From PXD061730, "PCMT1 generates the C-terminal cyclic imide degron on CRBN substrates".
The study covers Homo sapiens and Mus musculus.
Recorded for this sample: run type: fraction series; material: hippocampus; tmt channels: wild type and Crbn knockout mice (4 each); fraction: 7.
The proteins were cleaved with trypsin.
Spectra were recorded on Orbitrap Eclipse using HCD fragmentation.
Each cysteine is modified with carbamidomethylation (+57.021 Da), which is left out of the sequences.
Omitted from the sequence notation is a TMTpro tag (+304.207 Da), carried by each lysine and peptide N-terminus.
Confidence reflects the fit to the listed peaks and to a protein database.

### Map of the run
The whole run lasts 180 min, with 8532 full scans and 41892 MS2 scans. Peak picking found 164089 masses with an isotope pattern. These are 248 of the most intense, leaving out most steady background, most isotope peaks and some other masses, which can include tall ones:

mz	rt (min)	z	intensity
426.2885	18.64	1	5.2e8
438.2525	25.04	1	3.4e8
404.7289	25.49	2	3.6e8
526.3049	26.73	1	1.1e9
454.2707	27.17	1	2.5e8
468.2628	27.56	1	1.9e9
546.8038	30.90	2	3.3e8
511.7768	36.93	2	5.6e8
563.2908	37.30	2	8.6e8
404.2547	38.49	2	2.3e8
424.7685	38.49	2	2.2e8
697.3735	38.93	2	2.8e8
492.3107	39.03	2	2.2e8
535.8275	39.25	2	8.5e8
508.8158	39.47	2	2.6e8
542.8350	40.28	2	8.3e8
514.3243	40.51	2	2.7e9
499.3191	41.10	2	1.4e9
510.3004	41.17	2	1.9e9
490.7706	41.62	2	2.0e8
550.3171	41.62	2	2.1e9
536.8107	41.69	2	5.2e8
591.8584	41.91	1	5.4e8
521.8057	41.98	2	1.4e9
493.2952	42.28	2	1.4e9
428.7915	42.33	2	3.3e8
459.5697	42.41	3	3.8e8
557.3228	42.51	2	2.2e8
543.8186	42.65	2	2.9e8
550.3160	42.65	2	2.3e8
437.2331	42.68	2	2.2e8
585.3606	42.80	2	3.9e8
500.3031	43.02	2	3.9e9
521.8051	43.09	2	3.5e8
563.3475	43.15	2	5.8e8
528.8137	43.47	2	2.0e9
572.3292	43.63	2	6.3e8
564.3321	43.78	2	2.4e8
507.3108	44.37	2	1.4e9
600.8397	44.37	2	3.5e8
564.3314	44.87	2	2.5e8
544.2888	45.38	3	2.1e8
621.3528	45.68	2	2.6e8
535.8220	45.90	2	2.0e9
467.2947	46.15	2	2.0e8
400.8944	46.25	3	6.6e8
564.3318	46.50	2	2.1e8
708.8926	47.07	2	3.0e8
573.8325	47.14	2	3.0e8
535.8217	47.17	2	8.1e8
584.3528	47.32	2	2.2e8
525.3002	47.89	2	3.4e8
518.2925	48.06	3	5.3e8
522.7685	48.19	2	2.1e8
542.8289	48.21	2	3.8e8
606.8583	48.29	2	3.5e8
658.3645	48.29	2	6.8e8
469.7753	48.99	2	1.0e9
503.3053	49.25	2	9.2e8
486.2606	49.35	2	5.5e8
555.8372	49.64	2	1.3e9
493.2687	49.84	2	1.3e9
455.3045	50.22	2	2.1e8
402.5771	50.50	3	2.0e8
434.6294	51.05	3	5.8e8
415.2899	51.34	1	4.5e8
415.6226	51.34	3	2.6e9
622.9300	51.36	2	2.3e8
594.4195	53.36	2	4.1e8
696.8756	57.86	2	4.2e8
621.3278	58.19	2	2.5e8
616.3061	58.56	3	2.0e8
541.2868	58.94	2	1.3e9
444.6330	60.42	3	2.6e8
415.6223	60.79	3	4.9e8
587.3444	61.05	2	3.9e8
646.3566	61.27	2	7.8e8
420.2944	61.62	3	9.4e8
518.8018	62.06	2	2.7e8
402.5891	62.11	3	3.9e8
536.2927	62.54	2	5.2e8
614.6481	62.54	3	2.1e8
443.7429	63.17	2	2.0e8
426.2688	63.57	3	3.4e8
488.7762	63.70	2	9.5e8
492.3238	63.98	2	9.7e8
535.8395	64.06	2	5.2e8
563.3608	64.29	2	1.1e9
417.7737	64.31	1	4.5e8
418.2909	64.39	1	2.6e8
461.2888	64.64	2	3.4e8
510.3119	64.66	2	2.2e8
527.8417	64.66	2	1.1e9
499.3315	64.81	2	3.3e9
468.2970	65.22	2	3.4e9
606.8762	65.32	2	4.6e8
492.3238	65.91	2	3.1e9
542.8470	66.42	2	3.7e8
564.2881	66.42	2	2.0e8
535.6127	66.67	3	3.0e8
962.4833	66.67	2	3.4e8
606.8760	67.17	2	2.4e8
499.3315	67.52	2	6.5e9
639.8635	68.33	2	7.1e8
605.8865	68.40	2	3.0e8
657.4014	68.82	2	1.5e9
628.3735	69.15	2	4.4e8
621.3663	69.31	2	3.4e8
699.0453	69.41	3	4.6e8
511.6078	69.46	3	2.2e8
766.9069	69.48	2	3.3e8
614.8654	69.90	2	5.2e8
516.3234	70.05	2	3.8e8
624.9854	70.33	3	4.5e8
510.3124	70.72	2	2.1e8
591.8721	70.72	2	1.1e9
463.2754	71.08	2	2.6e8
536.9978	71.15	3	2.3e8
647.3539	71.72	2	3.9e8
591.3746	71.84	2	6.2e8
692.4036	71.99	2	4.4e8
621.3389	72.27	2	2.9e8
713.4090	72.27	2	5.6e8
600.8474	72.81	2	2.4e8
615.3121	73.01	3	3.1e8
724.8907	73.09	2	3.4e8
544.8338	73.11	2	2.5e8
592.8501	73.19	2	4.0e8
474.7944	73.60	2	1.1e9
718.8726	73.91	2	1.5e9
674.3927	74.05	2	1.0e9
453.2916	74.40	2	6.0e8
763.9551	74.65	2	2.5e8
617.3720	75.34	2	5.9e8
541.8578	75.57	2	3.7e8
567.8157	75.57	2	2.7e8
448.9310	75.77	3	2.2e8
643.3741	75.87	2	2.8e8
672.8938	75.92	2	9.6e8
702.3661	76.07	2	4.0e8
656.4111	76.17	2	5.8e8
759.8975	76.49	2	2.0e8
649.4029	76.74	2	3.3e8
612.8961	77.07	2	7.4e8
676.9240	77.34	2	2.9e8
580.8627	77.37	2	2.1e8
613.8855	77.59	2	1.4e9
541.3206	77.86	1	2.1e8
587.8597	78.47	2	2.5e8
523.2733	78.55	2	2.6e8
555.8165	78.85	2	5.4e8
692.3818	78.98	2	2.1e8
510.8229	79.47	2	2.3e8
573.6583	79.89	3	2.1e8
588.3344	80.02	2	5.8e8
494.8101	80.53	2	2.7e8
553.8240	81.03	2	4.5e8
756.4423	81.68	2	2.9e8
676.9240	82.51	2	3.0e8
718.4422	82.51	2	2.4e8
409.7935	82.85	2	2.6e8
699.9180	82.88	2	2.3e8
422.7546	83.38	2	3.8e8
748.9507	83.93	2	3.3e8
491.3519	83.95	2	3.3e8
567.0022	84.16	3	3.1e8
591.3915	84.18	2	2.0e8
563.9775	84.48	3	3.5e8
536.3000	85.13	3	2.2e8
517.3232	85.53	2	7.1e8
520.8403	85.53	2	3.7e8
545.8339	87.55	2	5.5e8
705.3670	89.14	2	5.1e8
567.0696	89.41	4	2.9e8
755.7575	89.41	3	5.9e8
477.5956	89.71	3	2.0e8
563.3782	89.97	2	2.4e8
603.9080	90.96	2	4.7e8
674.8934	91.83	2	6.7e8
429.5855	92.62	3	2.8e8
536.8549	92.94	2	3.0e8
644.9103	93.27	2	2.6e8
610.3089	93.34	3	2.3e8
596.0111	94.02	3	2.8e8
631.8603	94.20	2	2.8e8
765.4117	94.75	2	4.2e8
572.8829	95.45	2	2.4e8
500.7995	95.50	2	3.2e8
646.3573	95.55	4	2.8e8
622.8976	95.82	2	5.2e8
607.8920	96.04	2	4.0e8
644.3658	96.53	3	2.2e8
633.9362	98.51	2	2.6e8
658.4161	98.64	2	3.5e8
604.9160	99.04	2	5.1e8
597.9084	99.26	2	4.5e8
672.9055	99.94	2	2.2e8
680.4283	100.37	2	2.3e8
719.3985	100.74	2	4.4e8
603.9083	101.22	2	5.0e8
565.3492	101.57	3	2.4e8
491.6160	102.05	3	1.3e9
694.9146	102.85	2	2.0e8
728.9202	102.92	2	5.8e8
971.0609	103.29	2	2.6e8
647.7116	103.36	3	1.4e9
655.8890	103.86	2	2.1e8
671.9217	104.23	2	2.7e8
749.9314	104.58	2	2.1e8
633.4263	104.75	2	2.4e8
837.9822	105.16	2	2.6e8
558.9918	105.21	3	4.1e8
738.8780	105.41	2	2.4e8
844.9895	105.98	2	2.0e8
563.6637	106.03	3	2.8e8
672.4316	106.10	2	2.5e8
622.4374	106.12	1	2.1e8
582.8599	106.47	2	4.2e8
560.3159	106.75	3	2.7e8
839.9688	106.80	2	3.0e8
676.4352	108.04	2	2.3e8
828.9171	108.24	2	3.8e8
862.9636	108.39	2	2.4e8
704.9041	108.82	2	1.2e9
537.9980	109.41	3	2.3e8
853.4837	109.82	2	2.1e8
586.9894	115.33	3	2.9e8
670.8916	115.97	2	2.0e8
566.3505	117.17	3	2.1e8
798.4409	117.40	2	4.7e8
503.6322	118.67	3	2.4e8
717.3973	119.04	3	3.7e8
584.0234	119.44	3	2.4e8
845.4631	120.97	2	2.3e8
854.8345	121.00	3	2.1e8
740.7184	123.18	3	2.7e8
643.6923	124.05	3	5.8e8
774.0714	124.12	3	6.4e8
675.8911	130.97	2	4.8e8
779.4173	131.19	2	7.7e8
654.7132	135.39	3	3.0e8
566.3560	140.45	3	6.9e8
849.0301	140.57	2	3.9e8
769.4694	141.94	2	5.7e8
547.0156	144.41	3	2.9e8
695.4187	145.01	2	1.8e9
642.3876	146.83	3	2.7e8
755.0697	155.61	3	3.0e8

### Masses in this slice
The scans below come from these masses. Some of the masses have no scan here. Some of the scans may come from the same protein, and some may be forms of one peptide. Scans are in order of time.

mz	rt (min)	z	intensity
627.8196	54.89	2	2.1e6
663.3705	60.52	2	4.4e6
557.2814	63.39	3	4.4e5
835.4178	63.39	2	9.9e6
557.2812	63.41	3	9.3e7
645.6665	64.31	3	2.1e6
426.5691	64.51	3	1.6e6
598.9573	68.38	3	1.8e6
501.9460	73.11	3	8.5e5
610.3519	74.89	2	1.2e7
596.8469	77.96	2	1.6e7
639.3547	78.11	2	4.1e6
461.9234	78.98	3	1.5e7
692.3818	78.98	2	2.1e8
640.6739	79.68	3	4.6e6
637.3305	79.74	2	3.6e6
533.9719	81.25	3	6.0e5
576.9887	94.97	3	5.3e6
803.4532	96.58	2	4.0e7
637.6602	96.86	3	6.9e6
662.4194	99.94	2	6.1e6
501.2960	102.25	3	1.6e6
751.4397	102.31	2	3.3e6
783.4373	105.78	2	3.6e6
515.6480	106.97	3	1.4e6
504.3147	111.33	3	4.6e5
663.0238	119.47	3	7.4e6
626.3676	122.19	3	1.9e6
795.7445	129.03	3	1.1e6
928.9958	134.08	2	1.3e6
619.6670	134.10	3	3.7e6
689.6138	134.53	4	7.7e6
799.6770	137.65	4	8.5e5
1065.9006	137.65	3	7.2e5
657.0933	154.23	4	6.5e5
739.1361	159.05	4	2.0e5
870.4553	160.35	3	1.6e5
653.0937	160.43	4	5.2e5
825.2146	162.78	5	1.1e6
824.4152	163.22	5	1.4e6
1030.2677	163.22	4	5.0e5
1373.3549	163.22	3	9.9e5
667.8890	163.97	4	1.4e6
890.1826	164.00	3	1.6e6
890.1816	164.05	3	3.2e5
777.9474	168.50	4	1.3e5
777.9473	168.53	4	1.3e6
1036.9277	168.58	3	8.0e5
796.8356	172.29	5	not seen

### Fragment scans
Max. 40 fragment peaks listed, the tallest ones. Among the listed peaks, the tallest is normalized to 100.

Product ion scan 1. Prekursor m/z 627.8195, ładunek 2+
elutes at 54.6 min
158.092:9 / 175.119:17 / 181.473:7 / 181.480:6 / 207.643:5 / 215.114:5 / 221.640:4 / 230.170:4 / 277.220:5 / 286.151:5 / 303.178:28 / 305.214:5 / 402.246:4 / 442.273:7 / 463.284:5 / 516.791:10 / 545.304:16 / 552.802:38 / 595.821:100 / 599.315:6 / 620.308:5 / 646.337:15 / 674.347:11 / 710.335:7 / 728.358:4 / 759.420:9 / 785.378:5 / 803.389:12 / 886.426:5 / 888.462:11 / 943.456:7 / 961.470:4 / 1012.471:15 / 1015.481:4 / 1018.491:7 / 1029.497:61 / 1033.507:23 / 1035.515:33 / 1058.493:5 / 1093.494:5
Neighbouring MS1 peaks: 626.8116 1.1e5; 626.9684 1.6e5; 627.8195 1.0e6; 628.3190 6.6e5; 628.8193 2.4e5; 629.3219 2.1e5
Putative IDs:
1. M[Oxidation]EELEAGR (confidence 99%)
Ion assignments:
y1-NH3: 158.092
y1: 175.119
y2-NH3: 215.114
y3-NH3: 286.151
y3: 303.178
cleaved tag: 305.214
y5: 545.304
p-CH4SO++: 595.821
b3-CH4SO: 646.337
y6: 674.347
b3: 710.335
b4-CH4SO: 759.420
y7-H2O: 785.378
y7: 803.389
b5-CH4SO: 888.462

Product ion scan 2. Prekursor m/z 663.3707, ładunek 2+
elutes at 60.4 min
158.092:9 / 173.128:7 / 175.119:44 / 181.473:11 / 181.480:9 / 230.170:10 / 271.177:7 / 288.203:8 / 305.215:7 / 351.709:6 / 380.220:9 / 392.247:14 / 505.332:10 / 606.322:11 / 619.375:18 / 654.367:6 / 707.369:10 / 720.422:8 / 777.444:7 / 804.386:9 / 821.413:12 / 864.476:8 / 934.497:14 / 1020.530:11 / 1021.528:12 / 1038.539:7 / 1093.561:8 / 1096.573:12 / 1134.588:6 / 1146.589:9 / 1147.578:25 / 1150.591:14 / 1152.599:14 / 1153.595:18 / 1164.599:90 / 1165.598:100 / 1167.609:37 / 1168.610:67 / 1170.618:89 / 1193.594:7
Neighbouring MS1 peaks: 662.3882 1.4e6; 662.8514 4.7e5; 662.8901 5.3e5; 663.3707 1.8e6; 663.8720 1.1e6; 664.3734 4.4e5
Putative IDs:
1. SLNTGSSSIR (confidence 99%)
Ion assignments:
y1-NH3: 158.092
y1: 175.119
y2-NH3: 271.177
y2: 288.203
cleaved tag: 305.215
b1: 392.247
b2: 505.332
y6: 606.322
b3: 619.375
p-H2O++: 654.367
y7: 707.369
b4: 720.422
b5: 777.444
y8-NH3: 804.386
y8: 821.413
b6: 864.476
y9: 934.497
b8-H2O: 1020.530
b8-H2O 13C: 1021.528
b8: 1038.539
b9-NH3: 1134.588

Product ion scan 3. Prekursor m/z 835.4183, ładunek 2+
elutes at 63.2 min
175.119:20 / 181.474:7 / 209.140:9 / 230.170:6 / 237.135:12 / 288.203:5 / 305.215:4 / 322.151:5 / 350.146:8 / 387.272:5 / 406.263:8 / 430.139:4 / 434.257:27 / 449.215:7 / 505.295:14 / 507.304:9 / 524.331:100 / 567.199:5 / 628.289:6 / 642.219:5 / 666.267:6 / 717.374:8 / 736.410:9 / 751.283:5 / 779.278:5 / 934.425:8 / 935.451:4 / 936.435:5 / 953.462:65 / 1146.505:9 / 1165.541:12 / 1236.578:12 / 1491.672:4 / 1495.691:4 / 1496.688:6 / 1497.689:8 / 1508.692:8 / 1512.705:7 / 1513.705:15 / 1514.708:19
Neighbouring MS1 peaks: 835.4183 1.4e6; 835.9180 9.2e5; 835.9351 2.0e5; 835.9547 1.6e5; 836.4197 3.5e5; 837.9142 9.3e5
Putative IDs:
1. EAPDGCPDHVLR (confidence 99%)
Ion assignments:
y1: 175.119
internal-HV-CO: 209.140
internal-HV: 237.135
y2: 288.203
cleaved tag: 305.215
internal-PDH: 350.146
y3: 387.272
a1: 406.263
internal-PDGC: 430.139
b1: 434.257
internal-PDHV: 449.215
b2: 505.295
y4-NH3: 507.304
y4: 524.331
internal-PDGCPD: 642.219
b4: 717.374
y6: 736.410
b6: 934.425
y8-H2O: 935.451
y8-NH3: 936.435
y8: 953.462
b8: 1146.505
y10: 1165.541
y11: 1236.578

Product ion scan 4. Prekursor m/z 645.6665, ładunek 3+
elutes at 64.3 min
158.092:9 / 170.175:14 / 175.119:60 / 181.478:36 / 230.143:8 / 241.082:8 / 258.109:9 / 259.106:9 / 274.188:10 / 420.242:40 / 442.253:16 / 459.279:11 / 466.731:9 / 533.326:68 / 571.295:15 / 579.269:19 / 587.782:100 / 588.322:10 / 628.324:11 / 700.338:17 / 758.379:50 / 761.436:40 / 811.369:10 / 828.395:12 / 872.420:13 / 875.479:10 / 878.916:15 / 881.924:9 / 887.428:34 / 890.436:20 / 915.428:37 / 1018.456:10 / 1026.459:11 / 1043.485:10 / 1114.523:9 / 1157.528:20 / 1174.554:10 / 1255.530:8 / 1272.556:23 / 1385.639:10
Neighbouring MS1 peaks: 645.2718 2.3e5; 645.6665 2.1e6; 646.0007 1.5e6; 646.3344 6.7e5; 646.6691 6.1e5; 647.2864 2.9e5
Putative IDs:
1. DLLDNQSQEEQRR (confidence 99%)
Ion assignments:
y1-NH3: 158.092
y1: 175.119
y3++: 230.143
internal-QE: 258.109
b1: 420.242
y3-NH3: 442.253
y3: 459.279
y7++: 466.731
b2: 533.326
y4-NH3: 571.295
y9-NH3++: 579.269
y9++: 587.782
y4: 588.322
y5-NH3: 700.338
y12++: 758.379
b4: 761.436
y6-NH3: 828.395
b12-NH3++: 872.420
b5: 875.479
y7-NH3: 915.428
y8-NH3: 1043.485
y9-NH3: 1157.528
y9: 1174.554
y10-NH3: 1272.556
y11-NH3: 1385.639

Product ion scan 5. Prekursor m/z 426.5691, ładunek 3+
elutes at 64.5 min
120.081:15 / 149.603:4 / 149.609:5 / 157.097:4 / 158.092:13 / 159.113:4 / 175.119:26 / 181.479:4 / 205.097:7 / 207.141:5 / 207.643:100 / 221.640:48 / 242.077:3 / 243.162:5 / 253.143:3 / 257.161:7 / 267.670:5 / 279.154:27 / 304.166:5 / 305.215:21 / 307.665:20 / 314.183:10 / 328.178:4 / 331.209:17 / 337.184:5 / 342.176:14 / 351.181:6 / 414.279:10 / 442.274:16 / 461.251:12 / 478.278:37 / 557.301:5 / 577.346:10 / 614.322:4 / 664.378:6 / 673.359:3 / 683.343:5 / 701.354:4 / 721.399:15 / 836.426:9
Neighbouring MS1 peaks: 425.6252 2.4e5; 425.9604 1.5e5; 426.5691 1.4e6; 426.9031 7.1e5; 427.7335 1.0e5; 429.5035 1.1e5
Putative IDs:
1. HDGSVFGVR (confidence 99%)
Ion assignments:
immonium F: 120.081
internal-GV: 157.097
y1-NH3: 158.092
y1: 175.119
internal-FG: 205.097
b1++: 221.640
y2-NH3: 257.161
b2++: 279.154
internal-VFG: 304.166
cleaved tag: 305.215
b3++: 307.665
y3-NH3: 314.183
y3: 331.209
b4-H2O++: 342.176
b4++: 351.181
a1: 414.279
b1: 442.274
y4-NH3: 461.251
y4: 478.278
b2: 557.301
y5: 577.346
b3: 614.322
y6: 664.378
a4: 673.359
b4-H2O: 683.343
b4: 701.354
y7: 721.399
y8: 836.426

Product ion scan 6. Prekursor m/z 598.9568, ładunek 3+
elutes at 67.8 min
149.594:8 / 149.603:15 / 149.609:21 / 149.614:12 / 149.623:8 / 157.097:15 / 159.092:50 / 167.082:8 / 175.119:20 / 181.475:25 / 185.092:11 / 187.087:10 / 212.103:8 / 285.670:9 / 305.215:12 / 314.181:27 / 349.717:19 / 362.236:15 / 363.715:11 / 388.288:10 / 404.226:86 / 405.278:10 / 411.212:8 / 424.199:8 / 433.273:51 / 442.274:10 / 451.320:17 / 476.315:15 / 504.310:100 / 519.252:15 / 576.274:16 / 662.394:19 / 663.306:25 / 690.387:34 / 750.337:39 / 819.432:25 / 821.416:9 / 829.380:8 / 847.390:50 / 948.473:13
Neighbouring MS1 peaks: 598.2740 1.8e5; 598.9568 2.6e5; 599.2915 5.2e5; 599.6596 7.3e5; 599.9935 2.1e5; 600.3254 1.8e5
Putative IDs:
1. GAAWEEPSSGN[Deamidated]GTAR (confidence 99%)
Ion assignments:
internal-PS-CO: 157.097
immonium W: 159.092
internal-PS-H2O: 167.082
y1: 175.119
internal-PS: 185.092
cleaved tag: 305.215
b1: 362.236
y4: 404.226
a2: 405.278
y9++: 424.199
b2: 433.273
a3: 476.315
b3: 504.310
y5: 519.252
y6: 576.274
a4: 662.394
y7: 663.306
b4: 690.387
y8: 750.337
b5: 819.432
y9-H2O: 829.380
y9: 847.390
b6: 948.473

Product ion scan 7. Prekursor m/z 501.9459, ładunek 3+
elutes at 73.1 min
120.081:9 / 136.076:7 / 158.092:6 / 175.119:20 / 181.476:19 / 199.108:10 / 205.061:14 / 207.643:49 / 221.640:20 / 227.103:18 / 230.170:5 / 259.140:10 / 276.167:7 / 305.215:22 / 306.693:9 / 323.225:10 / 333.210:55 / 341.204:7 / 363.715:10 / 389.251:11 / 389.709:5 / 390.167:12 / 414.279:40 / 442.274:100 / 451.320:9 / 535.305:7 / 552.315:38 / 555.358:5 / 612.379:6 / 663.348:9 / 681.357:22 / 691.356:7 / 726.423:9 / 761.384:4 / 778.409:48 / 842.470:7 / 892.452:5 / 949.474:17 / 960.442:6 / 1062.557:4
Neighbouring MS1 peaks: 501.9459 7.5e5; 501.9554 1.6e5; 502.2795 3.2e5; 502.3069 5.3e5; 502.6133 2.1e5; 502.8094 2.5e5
Putative IDs:
1. HIGNPEYLTR (confidence 99%)
Ion assignments:
immonium Y: 136.076
y1-NH3: 158.092
y1: 175.119
internal-PE-CO: 199.108
b1++: 221.640
internal-PE: 227.103
y2-NH3: 259.140
y2: 276.167
cleaved tag: 305.215
b3++: 306.693
b4++: 363.715
y3: 389.251
y6++: 389.709
internal-PEY: 390.167
a1: 414.279
b1: 442.274
y4: 552.315
b2: 555.358
b3: 612.379
y5-H2O: 663.348
y5: 681.357
b4: 726.423
y6-NH3: 761.384
y6: 778.409
y7: 892.452
y8: 949.474
y9: 1062.557

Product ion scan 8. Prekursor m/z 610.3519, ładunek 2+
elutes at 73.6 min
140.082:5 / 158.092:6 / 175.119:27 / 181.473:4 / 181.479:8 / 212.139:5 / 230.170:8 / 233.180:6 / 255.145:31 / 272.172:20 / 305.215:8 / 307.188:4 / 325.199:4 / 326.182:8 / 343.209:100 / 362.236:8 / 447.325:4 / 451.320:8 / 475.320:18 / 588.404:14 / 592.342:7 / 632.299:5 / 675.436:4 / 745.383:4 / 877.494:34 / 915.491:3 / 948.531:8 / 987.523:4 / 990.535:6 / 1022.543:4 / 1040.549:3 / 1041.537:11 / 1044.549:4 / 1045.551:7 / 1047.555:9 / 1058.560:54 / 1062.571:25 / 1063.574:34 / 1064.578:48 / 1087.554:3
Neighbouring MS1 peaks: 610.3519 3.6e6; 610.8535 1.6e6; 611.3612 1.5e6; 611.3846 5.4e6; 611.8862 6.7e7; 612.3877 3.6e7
Putative IDs:
1. GLLSSDAPR (confidence 99%)
Ion assignments:
y1-NH3: 158.092
y1: 175.119
y2-NH3: 255.145
y2: 272.172
cleaved tag: 305.215
y3-H2O: 325.199
y3-NH3: 326.182
y3: 343.209
b1: 362.236
a2: 447.325
b2: 475.320
b3: 588.404
y6: 632.299
b4: 675.436
y7: 745.383
b6: 877.494
b7: 948.531

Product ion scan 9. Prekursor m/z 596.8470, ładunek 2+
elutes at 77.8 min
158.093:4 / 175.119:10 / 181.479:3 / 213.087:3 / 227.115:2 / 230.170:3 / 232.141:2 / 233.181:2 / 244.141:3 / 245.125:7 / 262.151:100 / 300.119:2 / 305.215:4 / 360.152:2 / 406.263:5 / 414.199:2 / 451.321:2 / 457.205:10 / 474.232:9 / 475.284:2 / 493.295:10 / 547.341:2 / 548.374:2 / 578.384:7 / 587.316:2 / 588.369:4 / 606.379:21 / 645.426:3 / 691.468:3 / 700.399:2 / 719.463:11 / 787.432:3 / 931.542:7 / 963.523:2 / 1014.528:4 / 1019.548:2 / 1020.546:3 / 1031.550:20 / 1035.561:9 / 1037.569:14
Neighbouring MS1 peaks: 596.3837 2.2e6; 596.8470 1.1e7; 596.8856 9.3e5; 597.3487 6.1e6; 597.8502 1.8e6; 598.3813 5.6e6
Putative IDs:
1. TSLIPDSR (confidence 99%)
Ion assignments:
y1-NH3: 158.093
y1: 175.119
internal-PD: 213.087
y2-H2O: 244.141
y2-NH3: 245.125
y2: 262.151
internal-PDS: 300.119
cleaved tag: 305.215
y3-NH3: 360.152
b1: 406.263
y4-NH3: 457.205
y4: 474.232
b2-H2O: 475.284
b2: 493.295
a3: 578.384
y5: 587.316
b3-H2O: 588.369
b3: 606.379
a4: 691.468
y6: 700.399
b4: 719.463
y7: 787.432
b6: 931.542

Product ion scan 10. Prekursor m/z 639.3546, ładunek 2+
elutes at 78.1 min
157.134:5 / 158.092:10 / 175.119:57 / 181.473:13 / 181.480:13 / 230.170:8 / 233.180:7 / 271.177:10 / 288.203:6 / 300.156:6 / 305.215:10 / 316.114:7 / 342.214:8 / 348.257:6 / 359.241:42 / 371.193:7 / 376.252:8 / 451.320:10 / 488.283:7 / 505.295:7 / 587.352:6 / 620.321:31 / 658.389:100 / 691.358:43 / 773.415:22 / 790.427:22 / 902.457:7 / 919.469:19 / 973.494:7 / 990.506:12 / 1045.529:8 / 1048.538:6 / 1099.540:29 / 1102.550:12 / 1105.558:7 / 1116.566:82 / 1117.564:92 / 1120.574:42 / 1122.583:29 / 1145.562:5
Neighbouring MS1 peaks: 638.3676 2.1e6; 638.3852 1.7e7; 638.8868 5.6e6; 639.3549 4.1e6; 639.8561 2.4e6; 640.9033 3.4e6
Putative IDs:
1. AEDAVEAIR (confidence 99%)
Ion assignments:
y1-NH3: 158.092
y1: 175.119
y2-NH3: 271.177
y2: 288.203
internal-AVE: 300.156
cleaved tag: 305.215
internal-EDA: 316.114
y3-NH3: 342.214
a1: 348.257
y3: 359.241
internal-AVEA: 371.193
b1: 376.252
y4: 488.283
b2: 505.295
y5: 587.352
b3: 620.321
y6: 658.389
b4: 691.358
y7: 773.415
b5: 790.427
y8: 902.457
b6: 919.469
b7: 990.506

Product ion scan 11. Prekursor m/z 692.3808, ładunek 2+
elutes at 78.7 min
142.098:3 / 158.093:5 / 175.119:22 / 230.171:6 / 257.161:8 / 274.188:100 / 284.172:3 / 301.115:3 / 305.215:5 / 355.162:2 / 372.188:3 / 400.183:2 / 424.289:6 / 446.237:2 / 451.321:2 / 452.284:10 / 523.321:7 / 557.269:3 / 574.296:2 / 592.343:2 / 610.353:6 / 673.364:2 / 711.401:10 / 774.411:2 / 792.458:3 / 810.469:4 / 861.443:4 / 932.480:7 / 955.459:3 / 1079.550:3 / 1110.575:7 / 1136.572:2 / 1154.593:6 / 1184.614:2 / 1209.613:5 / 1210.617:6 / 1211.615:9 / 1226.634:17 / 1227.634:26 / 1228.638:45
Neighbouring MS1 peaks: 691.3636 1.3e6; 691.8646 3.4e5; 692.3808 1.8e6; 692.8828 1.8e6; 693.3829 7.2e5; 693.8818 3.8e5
Putative IDs:
1. FASTVQGDVR (confidence 99%)
Ion assignments:
y1-NH3: 158.093
y1: 175.119
y2-NH3: 257.161
y2: 274.188
internal-QGD: 301.115
cleaved tag: 305.215
y3-NH3: 372.188
internal-VQGD: 400.183
a1: 424.289
y4: 446.237
b1: 452.284
b2: 523.321
y5-NH3: 557.269
y5: 574.296
b3-H2O: 592.343
b3: 610.353
y6: 673.364
b4: 711.401
y7: 774.411
b5-H2O: 792.458
b5: 810.469
y8: 861.443
y9: 932.480
b8: 1110.575

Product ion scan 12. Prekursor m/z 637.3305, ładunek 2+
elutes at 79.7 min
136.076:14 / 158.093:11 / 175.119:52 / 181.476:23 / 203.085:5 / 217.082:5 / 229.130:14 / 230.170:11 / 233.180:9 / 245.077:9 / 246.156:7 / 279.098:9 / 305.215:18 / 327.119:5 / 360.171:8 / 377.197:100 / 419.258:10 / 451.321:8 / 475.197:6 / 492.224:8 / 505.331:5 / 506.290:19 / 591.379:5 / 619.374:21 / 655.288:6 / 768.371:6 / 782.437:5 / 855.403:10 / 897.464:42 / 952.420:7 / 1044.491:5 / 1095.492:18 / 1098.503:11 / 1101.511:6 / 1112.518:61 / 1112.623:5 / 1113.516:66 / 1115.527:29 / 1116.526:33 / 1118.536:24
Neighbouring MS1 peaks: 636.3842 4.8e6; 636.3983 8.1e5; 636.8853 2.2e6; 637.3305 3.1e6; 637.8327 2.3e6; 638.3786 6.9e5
Putative IDs:
1. NSLYDMAR (confidence 99%)
Ion assignments:
immonium Y: 136.076
y1-NH3: 158.093
y1: 175.119
internal-MA: 203.085
y2-NH3: 229.130
y2: 246.156
internal-YD: 279.098
cleaved tag: 305.215
y3-NH3: 360.171
y3: 377.197
b1: 419.258
y4-NH3: 475.197
y4: 492.224
b2: 506.290
a3: 591.379
b3: 619.374
y5: 655.288
y6: 768.371
b4: 782.437
y7: 855.403
b5: 897.464

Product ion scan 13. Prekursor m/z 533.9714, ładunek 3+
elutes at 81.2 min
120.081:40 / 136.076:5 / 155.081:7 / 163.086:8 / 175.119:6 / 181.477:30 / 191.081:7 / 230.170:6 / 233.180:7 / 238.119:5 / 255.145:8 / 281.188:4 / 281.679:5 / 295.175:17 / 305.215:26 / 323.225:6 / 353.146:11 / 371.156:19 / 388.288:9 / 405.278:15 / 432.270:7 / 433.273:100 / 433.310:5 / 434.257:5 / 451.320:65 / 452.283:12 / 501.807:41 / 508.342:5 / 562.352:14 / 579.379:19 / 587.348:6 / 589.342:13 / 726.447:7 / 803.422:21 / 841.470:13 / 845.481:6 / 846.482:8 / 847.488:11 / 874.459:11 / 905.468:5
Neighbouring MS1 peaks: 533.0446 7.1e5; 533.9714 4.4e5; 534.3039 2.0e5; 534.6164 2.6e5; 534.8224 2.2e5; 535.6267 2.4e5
Putative IDs:
1. QPGTDAFQK (confidence 90%)
Ion assignments:
immonium F: 120.081
internal-PG: 155.081
y2-NH3++: 281.679
cleaved tag: 305.215
internal-PGTD: 371.156
a1: 405.278
b1: 433.273
y1-H2O: 433.310
y1: 451.320
y2-NH3: 562.352
y2: 579.379
b3: 587.348
y3: 726.447
b5: 803.422
b6: 874.459

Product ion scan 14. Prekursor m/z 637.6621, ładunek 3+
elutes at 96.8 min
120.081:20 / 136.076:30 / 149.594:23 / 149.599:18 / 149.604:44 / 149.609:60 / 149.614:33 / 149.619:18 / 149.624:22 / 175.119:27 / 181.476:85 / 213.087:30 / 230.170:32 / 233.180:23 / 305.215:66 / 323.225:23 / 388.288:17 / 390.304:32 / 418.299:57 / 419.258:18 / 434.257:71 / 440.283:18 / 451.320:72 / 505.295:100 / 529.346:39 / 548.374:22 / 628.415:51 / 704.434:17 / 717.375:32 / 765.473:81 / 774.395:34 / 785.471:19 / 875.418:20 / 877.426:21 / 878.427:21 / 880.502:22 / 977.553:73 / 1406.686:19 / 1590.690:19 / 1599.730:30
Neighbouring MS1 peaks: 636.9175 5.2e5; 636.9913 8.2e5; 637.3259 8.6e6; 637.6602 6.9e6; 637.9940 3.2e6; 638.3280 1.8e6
Relative to scan 3, the neutral mass is about 241.14 Da heavier. The peaks in common include scan 3's b1, b2 and b4. Moved by the same mass: that scan's y2 to 529.346 (y5 here), y3 to 628.415 (y6 here), y4 to 765.473 (y7 here), y6 to 977.553 (y9 here), y10 to 1406.686 (y13 here).
Putative IDs:
1. EAPDGCPDHVLRALG (confidence 99%)
Ion assignments:
cleaved tag: 305.215
b1: 434.257
b2: 505.295
y5: 529.346
y6: 628.415
b4: 717.375
y7: 765.473
b5: 774.395
y8: 880.502
y9: 977.553
y13: 1406.686

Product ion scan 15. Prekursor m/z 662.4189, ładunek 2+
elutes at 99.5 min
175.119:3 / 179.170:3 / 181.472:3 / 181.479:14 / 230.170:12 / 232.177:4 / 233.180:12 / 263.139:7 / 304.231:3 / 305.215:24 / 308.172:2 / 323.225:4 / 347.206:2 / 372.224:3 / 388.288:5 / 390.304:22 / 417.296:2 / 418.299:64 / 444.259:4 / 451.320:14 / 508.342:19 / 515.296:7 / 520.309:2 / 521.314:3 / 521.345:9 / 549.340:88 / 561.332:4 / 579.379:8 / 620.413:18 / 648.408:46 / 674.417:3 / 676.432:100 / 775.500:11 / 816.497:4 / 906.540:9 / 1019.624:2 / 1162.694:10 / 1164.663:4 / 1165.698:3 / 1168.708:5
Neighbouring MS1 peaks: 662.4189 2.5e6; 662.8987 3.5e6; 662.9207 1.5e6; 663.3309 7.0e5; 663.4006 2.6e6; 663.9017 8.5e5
Putative IDs:
1. LMVPAGK (confidence 99%)
Ion assignments:
cleaved tag: 305.215
a1: 390.304
b1: 418.299
y1: 451.320
y2: 508.342
a2: 521.345
b2: 549.340
y3: 579.379
a3: 620.413
b3: 648.408
y4: 676.432
y5: 775.500
b5: 816.497
y6: 906.540

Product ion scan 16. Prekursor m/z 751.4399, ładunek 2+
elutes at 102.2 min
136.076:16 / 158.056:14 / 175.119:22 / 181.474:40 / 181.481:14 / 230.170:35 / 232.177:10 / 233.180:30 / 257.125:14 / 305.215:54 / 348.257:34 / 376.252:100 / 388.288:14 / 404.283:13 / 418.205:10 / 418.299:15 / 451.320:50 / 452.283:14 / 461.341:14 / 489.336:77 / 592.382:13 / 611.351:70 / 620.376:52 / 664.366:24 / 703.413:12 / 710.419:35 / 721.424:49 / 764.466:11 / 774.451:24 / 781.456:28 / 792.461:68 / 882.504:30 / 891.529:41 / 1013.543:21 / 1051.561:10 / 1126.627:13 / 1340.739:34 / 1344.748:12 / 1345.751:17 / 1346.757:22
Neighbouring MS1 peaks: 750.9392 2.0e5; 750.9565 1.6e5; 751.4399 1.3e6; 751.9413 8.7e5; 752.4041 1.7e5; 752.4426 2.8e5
Putative IDs:
1. ALMTAVCK (confidence 99%)
Ion assignments:
cleaved tag: 305.215
a1: 348.257
b1: 376.252
y1: 451.320
a2: 461.341
b2: 489.336
a3: 592.382
y2: 611.351
b3: 620.376
b4-H2O: 703.413
y3: 710.419
b4: 721.424
a5: 764.466
b5-H2O: 774.451
y4: 781.456
b5: 792.461
y5: 882.504
b6: 891.529
y6: 1013.543
b7: 1051.561
y7: 1126.627

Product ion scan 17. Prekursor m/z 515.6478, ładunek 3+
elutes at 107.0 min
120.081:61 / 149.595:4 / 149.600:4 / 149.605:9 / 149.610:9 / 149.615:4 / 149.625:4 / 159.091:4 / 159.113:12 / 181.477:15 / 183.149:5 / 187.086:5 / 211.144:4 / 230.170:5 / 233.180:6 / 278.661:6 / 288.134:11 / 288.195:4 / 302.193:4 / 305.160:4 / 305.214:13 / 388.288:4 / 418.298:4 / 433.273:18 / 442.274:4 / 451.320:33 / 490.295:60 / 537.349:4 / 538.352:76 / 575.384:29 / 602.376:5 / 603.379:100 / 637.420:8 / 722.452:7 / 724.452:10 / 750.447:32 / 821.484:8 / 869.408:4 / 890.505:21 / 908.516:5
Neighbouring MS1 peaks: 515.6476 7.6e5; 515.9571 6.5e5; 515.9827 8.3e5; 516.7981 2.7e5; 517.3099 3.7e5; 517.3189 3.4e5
Putative IDs:
1. QGLFASVSK (confidence 99%)
Ion assignments:
immonium F: 120.081
cleaved tag: 305.214
b1: 433.273
y1: 451.320
b2: 490.295
y2: 538.352
a3: 575.384
b3: 603.379
y3: 637.420
a4: 722.452
y4: 724.452
b4: 750.447
b5: 821.484
b6-H2O: 890.505
b6: 908.516

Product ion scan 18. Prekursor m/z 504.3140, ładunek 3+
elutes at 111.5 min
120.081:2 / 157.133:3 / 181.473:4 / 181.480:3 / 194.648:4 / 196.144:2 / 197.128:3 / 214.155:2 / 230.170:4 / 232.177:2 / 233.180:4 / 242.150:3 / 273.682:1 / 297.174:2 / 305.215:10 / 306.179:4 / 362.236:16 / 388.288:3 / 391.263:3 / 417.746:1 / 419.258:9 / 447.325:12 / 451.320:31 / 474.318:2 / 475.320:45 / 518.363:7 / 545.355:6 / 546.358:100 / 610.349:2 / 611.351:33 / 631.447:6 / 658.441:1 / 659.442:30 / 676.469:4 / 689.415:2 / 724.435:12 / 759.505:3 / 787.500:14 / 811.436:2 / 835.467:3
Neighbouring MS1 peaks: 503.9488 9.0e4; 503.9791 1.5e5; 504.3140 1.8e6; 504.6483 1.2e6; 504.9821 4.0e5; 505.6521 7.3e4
Putative IDs:
1. GIALQLCK (confidence 99%)
Ion assignments:
internal-LQ-CO: 214.155
internal-LQ: 242.150
cleaved tag: 305.215
y2++: 306.179
b1: 362.236
a2: 447.325
y1: 451.320
b2: 475.320
a3: 518.363
b3: 546.358
y2: 611.351
a4: 631.447
b4: 659.442
y3: 724.435
a5: 759.505
b5: 787.500
y4-NH3: 835.467

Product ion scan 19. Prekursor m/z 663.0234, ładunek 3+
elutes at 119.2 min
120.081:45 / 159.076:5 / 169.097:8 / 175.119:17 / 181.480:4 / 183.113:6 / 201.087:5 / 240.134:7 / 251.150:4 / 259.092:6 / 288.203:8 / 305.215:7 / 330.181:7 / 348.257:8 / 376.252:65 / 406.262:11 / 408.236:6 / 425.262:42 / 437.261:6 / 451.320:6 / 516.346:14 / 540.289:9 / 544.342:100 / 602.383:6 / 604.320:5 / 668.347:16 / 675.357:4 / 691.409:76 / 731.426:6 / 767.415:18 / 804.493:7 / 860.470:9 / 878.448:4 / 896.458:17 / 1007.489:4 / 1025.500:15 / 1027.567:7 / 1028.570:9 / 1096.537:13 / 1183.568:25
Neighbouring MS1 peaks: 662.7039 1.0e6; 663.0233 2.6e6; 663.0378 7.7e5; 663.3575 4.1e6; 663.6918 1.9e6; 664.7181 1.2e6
Putative IDs:
1. APAFLSAEEVQDHLR (confidence 99%)
Ion assignments:
immonium F: 120.081
internal-SA: 159.076
internal-PA: 169.097
y1: 175.119
internal-AE: 201.087
internal-HL: 251.150
internal-EE: 259.092
y2: 288.203
cleaved tag: 305.215
a1: 348.257
b1: 376.252
y3-NH3: 408.236
y3: 425.262
a3: 516.346
y4: 540.289
b3: 544.342
y5: 668.347
b4: 691.409
y6: 767.415
b5: 804.493
y7-H2O: 878.448
y7: 896.458
y8-H2O: 1007.489
y8: 1025.500
y9: 1096.537
y10: 1183.568

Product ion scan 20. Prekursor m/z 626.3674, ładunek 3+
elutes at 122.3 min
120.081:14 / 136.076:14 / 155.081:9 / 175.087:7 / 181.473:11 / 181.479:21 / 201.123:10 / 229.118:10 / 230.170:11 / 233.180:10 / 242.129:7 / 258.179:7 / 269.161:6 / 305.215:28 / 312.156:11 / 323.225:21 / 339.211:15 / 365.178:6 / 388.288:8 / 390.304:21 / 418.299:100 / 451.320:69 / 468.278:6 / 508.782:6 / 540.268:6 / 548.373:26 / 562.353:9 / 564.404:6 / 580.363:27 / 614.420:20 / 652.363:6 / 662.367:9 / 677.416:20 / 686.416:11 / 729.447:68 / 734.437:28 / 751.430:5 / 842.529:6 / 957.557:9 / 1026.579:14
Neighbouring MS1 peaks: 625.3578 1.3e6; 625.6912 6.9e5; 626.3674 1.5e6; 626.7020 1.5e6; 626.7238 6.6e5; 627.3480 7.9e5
Putative IDs:
1. LPVDLDSVGPEK (confidence 99%)
Ion assignments:
internal-GP: 155.081
internal-DL-CO: 201.123
internal-DL: 229.118
cleaved tag: 305.215
internal-PVD: 312.156
y3++: 339.211
a1: 390.304
b1: 418.299
y1: 451.320
internal-PVDLD: 540.268
y2-H2O: 562.353
y2: 580.363
b3: 614.420
y3: 677.416
b4: 729.447
y4: 734.437
b5: 842.529
b6: 957.557
b7-H2O: 1026.579

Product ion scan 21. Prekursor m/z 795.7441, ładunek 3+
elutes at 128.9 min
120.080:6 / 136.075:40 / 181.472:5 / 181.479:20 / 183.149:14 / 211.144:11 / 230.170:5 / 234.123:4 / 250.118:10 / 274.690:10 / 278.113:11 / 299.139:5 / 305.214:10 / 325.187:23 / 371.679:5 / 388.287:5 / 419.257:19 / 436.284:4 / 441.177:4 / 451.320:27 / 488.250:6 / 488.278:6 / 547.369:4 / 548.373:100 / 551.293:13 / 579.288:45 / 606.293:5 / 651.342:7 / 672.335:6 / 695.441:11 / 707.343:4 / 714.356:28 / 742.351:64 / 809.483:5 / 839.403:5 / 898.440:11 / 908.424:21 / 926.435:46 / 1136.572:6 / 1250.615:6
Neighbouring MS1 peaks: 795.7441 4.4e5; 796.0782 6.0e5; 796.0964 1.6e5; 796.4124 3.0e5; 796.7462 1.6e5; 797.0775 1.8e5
Putative IDs:
1. NCYPSPLNYYNFPK (confidence 99%)
Ion assignments:
immonium F: 120.080
immonium Y: 136.075
internal-PL-CO: 183.149
internal-PL: 211.144
internal-NY-CO: 250.118
y2++: 274.690
internal-NY: 278.113
cleaved tag: 305.214
internal-PLN: 325.187
b1: 419.257
internal-NYY: 441.177
y1: 451.320
internal-PLNY: 488.250
y2: 548.373
a2: 551.293
b2: 579.288
internal-PSPLNY: 672.335
y3: 695.441
a3: 714.356
b3: 742.351
y4: 809.483
b4: 839.403
a5: 898.440
b5-H2O: 908.424
b5: 926.435
b7: 1136.572
b8: 1250.615

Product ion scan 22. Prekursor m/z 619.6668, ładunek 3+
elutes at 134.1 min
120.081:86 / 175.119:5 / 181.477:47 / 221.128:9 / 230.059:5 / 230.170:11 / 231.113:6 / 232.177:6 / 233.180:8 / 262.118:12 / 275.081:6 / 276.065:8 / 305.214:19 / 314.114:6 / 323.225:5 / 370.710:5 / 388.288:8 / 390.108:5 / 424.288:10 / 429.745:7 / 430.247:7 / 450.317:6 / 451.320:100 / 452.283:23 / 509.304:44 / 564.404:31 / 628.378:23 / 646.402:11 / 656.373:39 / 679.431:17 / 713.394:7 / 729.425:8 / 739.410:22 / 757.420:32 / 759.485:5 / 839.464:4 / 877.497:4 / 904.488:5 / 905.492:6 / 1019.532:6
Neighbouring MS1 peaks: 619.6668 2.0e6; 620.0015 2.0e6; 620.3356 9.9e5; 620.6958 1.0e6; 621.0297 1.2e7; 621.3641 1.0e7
Putative IDs:
1. FGFTFNCDIK (confidence 99%)
Ion assignments:
immonium F: 120.081
internal-FN: 262.118
internal-NC: 275.081
internal-CD: 276.065
cleaved tag: 305.214
internal-NCD: 390.108
a1: 424.288
y1: 451.320
b1: 452.283
b2: 509.304
y2: 564.404
a3: 628.378
b3: 656.373
y3: 679.431
a4: 729.425
b4-H2O: 739.410
b4: 757.420
y4: 839.464
b5: 904.488

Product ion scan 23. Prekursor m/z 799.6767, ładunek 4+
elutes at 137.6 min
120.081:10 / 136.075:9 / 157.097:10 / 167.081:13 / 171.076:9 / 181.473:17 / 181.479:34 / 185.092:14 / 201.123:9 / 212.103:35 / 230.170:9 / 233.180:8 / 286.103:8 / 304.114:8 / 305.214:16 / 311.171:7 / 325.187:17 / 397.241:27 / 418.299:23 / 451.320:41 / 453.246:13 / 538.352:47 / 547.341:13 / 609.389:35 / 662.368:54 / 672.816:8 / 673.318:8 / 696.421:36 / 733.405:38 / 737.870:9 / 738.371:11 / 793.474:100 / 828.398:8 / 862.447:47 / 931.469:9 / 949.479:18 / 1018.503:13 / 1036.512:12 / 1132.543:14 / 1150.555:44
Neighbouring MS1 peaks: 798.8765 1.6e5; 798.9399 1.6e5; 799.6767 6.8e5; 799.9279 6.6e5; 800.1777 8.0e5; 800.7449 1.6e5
Putative IDs:
1. LEDAESSNPNLQSLLSTDALPSASK (confidence 99%)
Ion assignments:
internal-PS-CO: 157.097
internal-PS-H2O: 167.081
internal-PS: 185.092
internal-SL: 201.123
internal-NP: 212.103
internal-ESS-H2O: 286.103
internal-ESS: 304.114
cleaved tag: 305.214
internal-PNL: 325.187
y5++: 397.241
b1: 418.299
y1: 451.320
internal-PNLQ: 453.246
y2: 538.352
b2: 547.341
y3: 609.389
b3: 662.368
y4: 696.421
b4: 733.405
y5: 793.474
b5: 862.447
b6-H2O: 931.469
b6: 949.479
b7-H2O: 1018.503
b7: 1036.512
b8-H2O: 1132.543
b8: 1150.555

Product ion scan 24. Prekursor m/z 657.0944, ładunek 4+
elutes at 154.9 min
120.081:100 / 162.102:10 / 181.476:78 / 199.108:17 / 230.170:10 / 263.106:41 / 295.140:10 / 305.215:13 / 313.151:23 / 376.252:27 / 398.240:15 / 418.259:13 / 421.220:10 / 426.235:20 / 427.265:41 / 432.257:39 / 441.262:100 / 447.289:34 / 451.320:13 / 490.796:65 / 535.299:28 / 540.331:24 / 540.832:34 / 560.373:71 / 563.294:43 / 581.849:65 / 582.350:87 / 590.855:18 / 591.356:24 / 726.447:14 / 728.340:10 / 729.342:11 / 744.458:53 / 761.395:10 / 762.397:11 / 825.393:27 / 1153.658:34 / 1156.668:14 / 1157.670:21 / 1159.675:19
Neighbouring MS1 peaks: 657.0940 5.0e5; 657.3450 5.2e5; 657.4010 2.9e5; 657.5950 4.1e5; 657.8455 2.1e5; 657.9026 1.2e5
Putative IDs:
1. AALPSHVVTMLDNFPTNLHPM[Oxidation] (confidence 90%)
2. AALPSHVVTMLDNFPTNLHP[Oxidation]M (confidence 10%)
The peaks do not settle the modification site.
Ion assignments for the first candidate:
immonium F: 120.081
y2-CH4SO: 199.108
y2: 263.106
internal-PTN-H2O: 295.140
cleaved tag: 305.215
internal-PTN: 313.151
b1: 376.252
internal-PSHV: 421.220
internal-PTNL: 426.235
b6-H2O++: 432.257
b6++: 441.262
b2: 447.289
b7++: 490.796
b8++: 540.331
b3: 560.373
y5-CH4SO: 563.294
b9-H2O++: 581.849
b9-H2O++ 13C: 582.350
b9++: 590.855
b9++ 13C: 591.356
b5-H2O: 726.447
y6: 728.340
b5: 744.458
y7-CH4SO: 761.395
y7: 825.393

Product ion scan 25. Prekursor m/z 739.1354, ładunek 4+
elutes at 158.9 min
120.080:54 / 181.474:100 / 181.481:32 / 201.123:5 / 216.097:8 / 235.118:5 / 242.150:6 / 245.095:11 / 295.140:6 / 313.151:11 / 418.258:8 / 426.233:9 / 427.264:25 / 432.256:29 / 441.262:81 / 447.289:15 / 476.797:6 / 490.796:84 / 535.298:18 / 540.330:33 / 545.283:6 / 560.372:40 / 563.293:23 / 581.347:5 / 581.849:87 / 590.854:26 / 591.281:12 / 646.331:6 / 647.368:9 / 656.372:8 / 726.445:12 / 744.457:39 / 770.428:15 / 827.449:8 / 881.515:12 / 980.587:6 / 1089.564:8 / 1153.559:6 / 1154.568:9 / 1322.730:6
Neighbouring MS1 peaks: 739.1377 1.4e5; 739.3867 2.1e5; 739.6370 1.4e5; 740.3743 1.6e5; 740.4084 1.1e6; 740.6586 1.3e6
Relative to scan 24, this peptide measures about 328.16 Da heavier. The peaks in common include scan 24's b2, b3, b5, b6++, b7++, b8++ and b9++. Moved by the same mass: scan 24's y2 to 591.281 (y5 here), y7 to 1153.559 (y10 here).
Putative IDs:
1. AALPSHVVTMLDNFPTNLHPM[Oxidation]SQL (confidence 90%)
2. AALPSHVVTMLDNFPTNLHP[Oxidation]MSQL (confidence 5%)
The peaks do not settle the modification site.
Ion assignments for the first candidate:
immonium F: 120.080
internal-VT: 201.123
internal-TN: 216.097
internal-HP: 235.118
y2-H2O: 242.150
internal-PM[Oxidation]: 245.095
internal-PTN-H2O: 295.140
internal-PTN: 313.151
internal-PTNL: 426.233
b6-H2O++: 432.256
b6++: 441.262
b2: 447.289
b7++: 490.796
b8++: 540.330
b3: 560.372
internal-PTNLH: 563.293
b9-H2O++: 581.849
b9++: 590.854
y5: 591.281
b10-H2O++: 647.368
b10++: 656.372
b5-H2O: 726.445
b5: 744.457
b12++: 770.428
b13++: 827.449
b6: 881.515
b7: 980.587
y10-CH4SO: 1089.564
y10: 1153.559

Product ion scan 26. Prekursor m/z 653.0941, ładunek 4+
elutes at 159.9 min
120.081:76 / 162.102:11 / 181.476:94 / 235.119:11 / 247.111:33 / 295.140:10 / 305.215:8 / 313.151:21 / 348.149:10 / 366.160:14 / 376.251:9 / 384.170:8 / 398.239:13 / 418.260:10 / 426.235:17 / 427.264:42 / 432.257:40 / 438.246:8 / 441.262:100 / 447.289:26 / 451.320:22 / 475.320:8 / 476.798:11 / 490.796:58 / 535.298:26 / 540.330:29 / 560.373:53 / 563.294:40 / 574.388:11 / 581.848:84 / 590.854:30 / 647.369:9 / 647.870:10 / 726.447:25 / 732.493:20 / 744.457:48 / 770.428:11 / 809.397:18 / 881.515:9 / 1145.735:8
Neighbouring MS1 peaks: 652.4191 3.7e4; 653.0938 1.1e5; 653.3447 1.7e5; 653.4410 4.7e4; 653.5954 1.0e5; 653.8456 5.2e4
Relative to scan 24, this peptide measures about 16.00 Da lighter. The peaks in common include scan 24's b1, b2, b3, b5, b6++, b7++, b8++ and b9++. Moved by the same mass: scan 24's y2 to 247.111, y7 to 809.397.
Putative IDs:
1. AALPSHVVTMLDNFPTNLHPM (confidence 99%)
Ion assignments:
immonium F: 120.081
internal-HP: 235.119
y2: 247.111
internal-PTN-H2O: 295.140
cleaved tag: 305.215
internal-PTN: 313.151
y3-H2O: 366.160
b1: 376.251
y3: 384.170
internal-PTNL: 426.235
b6-H2O++: 432.257
b6++: 441.262
b2: 447.289
b7++: 490.796
b8++: 540.330
b3: 560.373
internal-PTNLH: 563.294
b9-H2O++: 581.848
b9++: 590.854
b10-H2O++: 647.369
b10-H2O++ 13C: 647.870
b5-H2O: 726.447
b5: 744.457
b12++: 770.428
y7: 809.397
b6: 881.515

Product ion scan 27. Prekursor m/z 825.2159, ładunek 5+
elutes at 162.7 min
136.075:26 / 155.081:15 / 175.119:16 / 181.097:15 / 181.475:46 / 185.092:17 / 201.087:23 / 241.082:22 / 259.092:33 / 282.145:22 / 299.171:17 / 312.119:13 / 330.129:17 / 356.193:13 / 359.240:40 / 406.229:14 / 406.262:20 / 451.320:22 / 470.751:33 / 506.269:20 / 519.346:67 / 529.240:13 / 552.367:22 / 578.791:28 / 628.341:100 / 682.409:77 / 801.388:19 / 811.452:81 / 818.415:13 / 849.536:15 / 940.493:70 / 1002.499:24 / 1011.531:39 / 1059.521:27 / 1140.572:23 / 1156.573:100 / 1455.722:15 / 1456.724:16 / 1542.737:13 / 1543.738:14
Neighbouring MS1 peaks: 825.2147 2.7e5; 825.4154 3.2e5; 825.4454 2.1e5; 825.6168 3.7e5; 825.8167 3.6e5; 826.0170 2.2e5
Putative IDs:
1. TLYEEAEEASDISQQVANLAISPTTPGPSW[Trp->Kynurenin]PGDALR (confidence 40%)
Ion assignments:
immonium Y: 136.075
internal-PG: 155.081
y1: 175.119
internal-SP: 185.092
internal-EA: 201.087
internal-EE-H2O: 241.082
internal-EE: 259.092
internal-QVA: 299.171
internal-EEA-H2O: 312.119
internal-EEA: 330.129
internal-QQV: 356.193
y3: 359.240
b1: 406.262
b2: 519.346
internal-PGPSW[Trp->Kynurenin]: 529.240
y11++: 578.791
y6: 628.341
b3: 682.409
y7-NH3: 801.388
b4: 811.452
y7: 818.415
b5: 940.493
y9: 1002.499
b6: 1011.531
y10: 1059.521
b7: 1140.572
y11: 1156.573
y14: 1455.722
y14 13C: 1456.724

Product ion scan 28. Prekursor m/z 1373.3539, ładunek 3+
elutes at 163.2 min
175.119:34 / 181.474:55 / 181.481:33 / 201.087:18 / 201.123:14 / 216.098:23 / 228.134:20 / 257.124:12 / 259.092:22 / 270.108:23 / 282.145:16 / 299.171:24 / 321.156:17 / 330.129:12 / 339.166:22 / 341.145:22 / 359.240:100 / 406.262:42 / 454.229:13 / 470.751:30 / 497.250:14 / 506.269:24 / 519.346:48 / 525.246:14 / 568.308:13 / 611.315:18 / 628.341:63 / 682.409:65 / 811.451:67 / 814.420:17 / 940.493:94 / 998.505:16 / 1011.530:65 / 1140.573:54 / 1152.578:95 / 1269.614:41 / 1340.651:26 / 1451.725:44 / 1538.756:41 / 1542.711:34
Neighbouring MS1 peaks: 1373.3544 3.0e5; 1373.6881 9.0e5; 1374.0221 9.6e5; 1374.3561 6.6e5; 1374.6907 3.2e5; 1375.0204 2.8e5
Putative IDs:
1. TLYEEAEEASDISQQVANLAISPTTPGPSWPGDALR (confidence 99%)
Ion assignments:
y1: 175.119
internal-EA: 201.087
internal-IS: 201.123
internal-SQ: 216.098
internal-QV: 228.134
internal-QQ: 257.124
internal-EE: 259.092
internal-PGD: 270.108
internal-QVA: 299.171
internal-EEA: 330.129
internal-PGPS: 339.166
internal-PGDA: 341.145
y3: 359.240
b1: 406.262
internal-PTTPG: 454.229
b2: 519.346
internal-PGPSW: 525.246
y6-NH3: 611.315
y6: 628.341
b3: 682.409
b4: 811.451
y7: 814.420
b5: 940.493
y9: 998.505
b6: 1011.530
b7: 1140.573
y11: 1152.578
b8: 1269.614
b9: 1340.651
y14: 1451.725
y15: 1538.756
b11: 1542.711

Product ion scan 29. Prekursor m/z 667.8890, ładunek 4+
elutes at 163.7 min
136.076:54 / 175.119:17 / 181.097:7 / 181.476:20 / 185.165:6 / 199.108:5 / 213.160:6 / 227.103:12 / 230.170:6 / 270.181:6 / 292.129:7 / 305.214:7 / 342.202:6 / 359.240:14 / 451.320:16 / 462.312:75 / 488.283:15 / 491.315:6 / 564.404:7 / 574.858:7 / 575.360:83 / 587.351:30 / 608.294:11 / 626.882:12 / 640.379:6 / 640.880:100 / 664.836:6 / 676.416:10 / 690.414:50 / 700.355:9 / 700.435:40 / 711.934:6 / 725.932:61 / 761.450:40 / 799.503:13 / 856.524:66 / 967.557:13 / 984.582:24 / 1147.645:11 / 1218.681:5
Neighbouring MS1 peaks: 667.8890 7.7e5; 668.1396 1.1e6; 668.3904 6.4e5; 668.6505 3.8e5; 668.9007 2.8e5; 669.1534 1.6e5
Putative IDs:
1. SVKPEMVAAYQGVLVELAR (confidence 99%)
Ion assignments:
immonium Y: 136.076
y1: 175.119
internal-VL-CO: 185.165
internal-PE-CO: 199.108
internal-VL: 213.160
internal-PE: 227.103
internal-GVL: 270.181
internal-YQ: 292.129
cleaved tag: 305.214
internal-LVE: 342.202
y3: 359.240
b3++: 462.312
y4: 488.283
b2: 491.315
b5++: 575.360
y5: 587.351
b6++: 640.880
b7++: 690.414
y6: 700.435
b8++: 725.932
b9++: 761.450
y7: 799.503
y8: 856.524
y9-NH3: 967.557
y9: 984.582
y10: 1147.645
y11: 1218.681

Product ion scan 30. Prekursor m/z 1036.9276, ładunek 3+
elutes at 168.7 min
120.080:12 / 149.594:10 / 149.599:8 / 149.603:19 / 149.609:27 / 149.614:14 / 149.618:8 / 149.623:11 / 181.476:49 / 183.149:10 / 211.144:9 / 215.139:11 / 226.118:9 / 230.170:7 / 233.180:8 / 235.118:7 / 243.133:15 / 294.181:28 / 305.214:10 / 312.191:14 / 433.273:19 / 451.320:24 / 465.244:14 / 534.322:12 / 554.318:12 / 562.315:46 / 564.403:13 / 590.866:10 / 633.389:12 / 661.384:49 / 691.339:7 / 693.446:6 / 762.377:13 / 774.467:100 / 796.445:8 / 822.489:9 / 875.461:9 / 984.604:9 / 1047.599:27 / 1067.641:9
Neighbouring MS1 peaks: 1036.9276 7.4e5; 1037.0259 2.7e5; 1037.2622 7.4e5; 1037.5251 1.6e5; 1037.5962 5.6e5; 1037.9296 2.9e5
Putative IDs:
1. QEVLPLTLELEILEHPQEELK (confidence 99%)
Ion assignments:
internal-LP-CO: 183.149
internal-LP: 211.144
internal-LT: 215.139
internal-PQ: 226.118
internal-HP: 235.118
internal-LE: 243.133
internal-PLT-H2O: 294.181
cleaved tag: 305.214
internal-PLT: 312.191
b1: 433.273
y1: 451.320
a2: 534.322
internal-PLTLE: 554.318
b2: 562.315
y2: 564.403
a3: 633.389
b3: 661.384
y3: 693.446
b4: 774.467
y4: 822.489
b6: 984.604
y6: 1047.599
b7-H2O: 1067.641

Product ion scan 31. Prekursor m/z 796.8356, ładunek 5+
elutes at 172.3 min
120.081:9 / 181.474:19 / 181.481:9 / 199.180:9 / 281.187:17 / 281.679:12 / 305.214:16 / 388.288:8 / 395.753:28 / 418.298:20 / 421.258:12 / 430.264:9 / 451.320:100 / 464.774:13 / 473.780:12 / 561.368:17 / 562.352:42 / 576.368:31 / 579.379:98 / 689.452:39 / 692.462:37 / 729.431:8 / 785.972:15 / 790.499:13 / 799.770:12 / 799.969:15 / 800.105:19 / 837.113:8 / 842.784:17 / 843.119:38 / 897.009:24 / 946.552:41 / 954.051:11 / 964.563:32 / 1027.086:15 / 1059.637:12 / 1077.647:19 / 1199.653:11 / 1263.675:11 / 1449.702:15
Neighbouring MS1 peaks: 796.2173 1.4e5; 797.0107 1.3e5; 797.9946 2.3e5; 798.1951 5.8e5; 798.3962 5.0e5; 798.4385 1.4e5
Putative IDs:
1. LTGLTSSIPEMILGHLFSQEELSGNSELIQK (confidence 90%)
Ion assignments:
immonium F: 120.081
y2-NH3++: 281.679
cleaved tag: 305.214
b1: 418.298
internal-ILGH: 421.258
y1: 451.320
y2-H2O: 561.368
y2-NH3: 562.352
b3: 576.368
y2: 579.379
b4: 689.452
y3: 692.462
b5: 790.499
b7-H2O: 946.552
b7: 964.563
b8-H2O: 1059.637
b8: 1077.647

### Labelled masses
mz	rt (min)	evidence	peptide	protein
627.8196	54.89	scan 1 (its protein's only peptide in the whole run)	M[Oxidation]EELEAGR	Galk1 (rests on one peptide)
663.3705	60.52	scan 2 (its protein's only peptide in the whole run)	SLNTGSSSIR	Trafd1 (rests on one peptide)
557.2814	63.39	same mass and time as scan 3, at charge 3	EAPDGCPDHVLR	Ncdn
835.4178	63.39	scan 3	EAPDGCPDHVLR	Ncdn
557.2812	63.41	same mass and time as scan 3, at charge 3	EAPDGCPDHVLR	Ncdn
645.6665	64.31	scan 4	DLLDNQSQEEQRR	Eif4g3
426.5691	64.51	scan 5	HDGSVFGVR	Clip3
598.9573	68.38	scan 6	GAAWEEPSSGN[Deamidated]GTAR	Rcc2
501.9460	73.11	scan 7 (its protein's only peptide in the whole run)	HIGNPEYLTR	Cep41 (rests on one peptide)
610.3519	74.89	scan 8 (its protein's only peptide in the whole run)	GLLSSDAPR	Prpsap2 (rests on one peptide)
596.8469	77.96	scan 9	TSLIPDSR	Agfg2
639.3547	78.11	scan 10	AEDAVEAIR	Rbm4b (or a close relative)
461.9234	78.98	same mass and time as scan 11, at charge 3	FASTVQGDVR	Crym
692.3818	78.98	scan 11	FASTVQGDVR	Crym
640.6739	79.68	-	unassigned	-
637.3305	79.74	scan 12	NSLYDMAR	Rbm4b (or a close relative)
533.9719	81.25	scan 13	QPGTDAFQK	-
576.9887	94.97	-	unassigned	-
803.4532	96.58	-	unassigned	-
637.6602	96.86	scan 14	EAPDGCPDHVLRALG	Ncdn
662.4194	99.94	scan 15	LMVPAGK	Dhrs1
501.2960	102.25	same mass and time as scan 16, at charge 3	ALMTAVCK	Eif4g3
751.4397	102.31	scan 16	ALMTAVCK	Eif4g3
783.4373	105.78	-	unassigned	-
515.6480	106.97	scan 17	QGLFASVSK	Clip3
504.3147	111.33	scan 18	GIALQLCK	Dhrs1
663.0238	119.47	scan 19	APAFLSAEEVQDHLR	Crym
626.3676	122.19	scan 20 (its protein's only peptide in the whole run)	LPVDLDSVGPEK	Itpkb (rests on one peptide)
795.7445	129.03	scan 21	NCYPSPLNYYNFPK	Metap1
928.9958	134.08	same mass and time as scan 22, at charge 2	FGFTFNCDIK	RtcA
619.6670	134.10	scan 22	FGFTFNCDIK	RtcA
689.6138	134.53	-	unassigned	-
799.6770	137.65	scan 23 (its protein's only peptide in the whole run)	LEDAESSNPNLQSLLSTDALPSASK	Asf1a (rests on one peptide)
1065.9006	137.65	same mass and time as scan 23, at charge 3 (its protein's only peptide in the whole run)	LEDAESSNPNLQSLLSTDALPSASK	Asf1a (rests on one peptide)
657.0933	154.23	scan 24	AALPSHVVTMLDNFPTNLHPM[Oxidation] (site uncertain)	Cs
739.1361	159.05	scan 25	AALPSHVVTMLDNFPTNLHPM[Oxidation]SQL (site uncertain)	Cs
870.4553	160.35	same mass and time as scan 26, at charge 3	AALPSHVVTMLDNFPTNLHPM	Cs
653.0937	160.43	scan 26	AALPSHVVTMLDNFPTNLHPM	Cs
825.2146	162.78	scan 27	TLYEEAEEASDISQQVANLAISPTTPGPSW[Trp->Kynurenin]PGDALR (only a guess)	Ncdn, if the peptide is right
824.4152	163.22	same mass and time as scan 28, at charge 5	TLYEEAEEASDISQQVANLAISPTTPGPSWPGDALR	Ncdn
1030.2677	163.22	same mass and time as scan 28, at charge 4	TLYEEAEEASDISQQVANLAISPTTPGPSWPGDALR	Ncdn
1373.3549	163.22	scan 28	TLYEEAEEASDISQQVANLAISPTTPGPSWPGDALR	Ncdn
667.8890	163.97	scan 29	SVKPEMVAAYQGVLVELAR	Ncdn
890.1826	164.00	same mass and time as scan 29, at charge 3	SVKPEMVAAYQGVLVELAR	Ncdn
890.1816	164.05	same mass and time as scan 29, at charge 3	SVKPEMVAAYQGVLVELAR	Ncdn
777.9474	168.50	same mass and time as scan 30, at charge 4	QEVLPLTLELEILEHPQEELK	Eif4g3
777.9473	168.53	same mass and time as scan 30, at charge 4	QEVLPLTLELEILEHPQEELK	Eif4g3
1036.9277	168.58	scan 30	QEVLPLTLELEILEHPQEELK	Eif4g3
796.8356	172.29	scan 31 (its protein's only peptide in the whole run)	LTGLTSSIPEMILGHLFSQEELSGNSELIQK	NDRG2 (rests on one peptide)

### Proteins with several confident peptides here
- Scans 3, 14, 28 and 29: 4 peptides of Neurochondrin (Ncdn, Q9Z0E0). These scans cover residues 93-107, 427-462 and 678-696 of its 729 residues. Scan 27 may belong here too.
- Scans 4, 16 and 30: 3 peptides of Eukaryotic translation initiation factor 4 gamma 3 (Eif4g3, Q80XI3). These scans cover residues 375-395, 1153-1165 and 1459-1466 of its 1579 residues.
- Scans 5 and 17: 2 peptides of CAP-Gly domain-containing linker protein 3 (Clip3, B9EHT4). These scans cover residues 351-359 and 457-465 of its 547 residues.
- Scans 10 and 12: 2 peptides of RNA-binding protein 4B (Rbm4b, Q8VE92). These scans cover residues 121-129 and 335-342 of its 357 residues. Each could also come from a close relative.
- Scans 11 and 19: 2 peptides of Ketimine reductase mu-crystallin (Crym, O54983). These scans cover residues 4-18 and 176-185 of its 313 residues.
- Scans 15 and 18: 2 peptides of Dehydrogenase/reductase SDR family member 1 (Dhrs1, Q99L04). These scans cover residues 22-29 and 137-143 of its 313 residues.
- Scans 24, 25 and 26: 2 peptides of Citrate synthase, mitochondrial (Cs, Q9CZU6). These scans cover residues 145-168 of its 464 residues.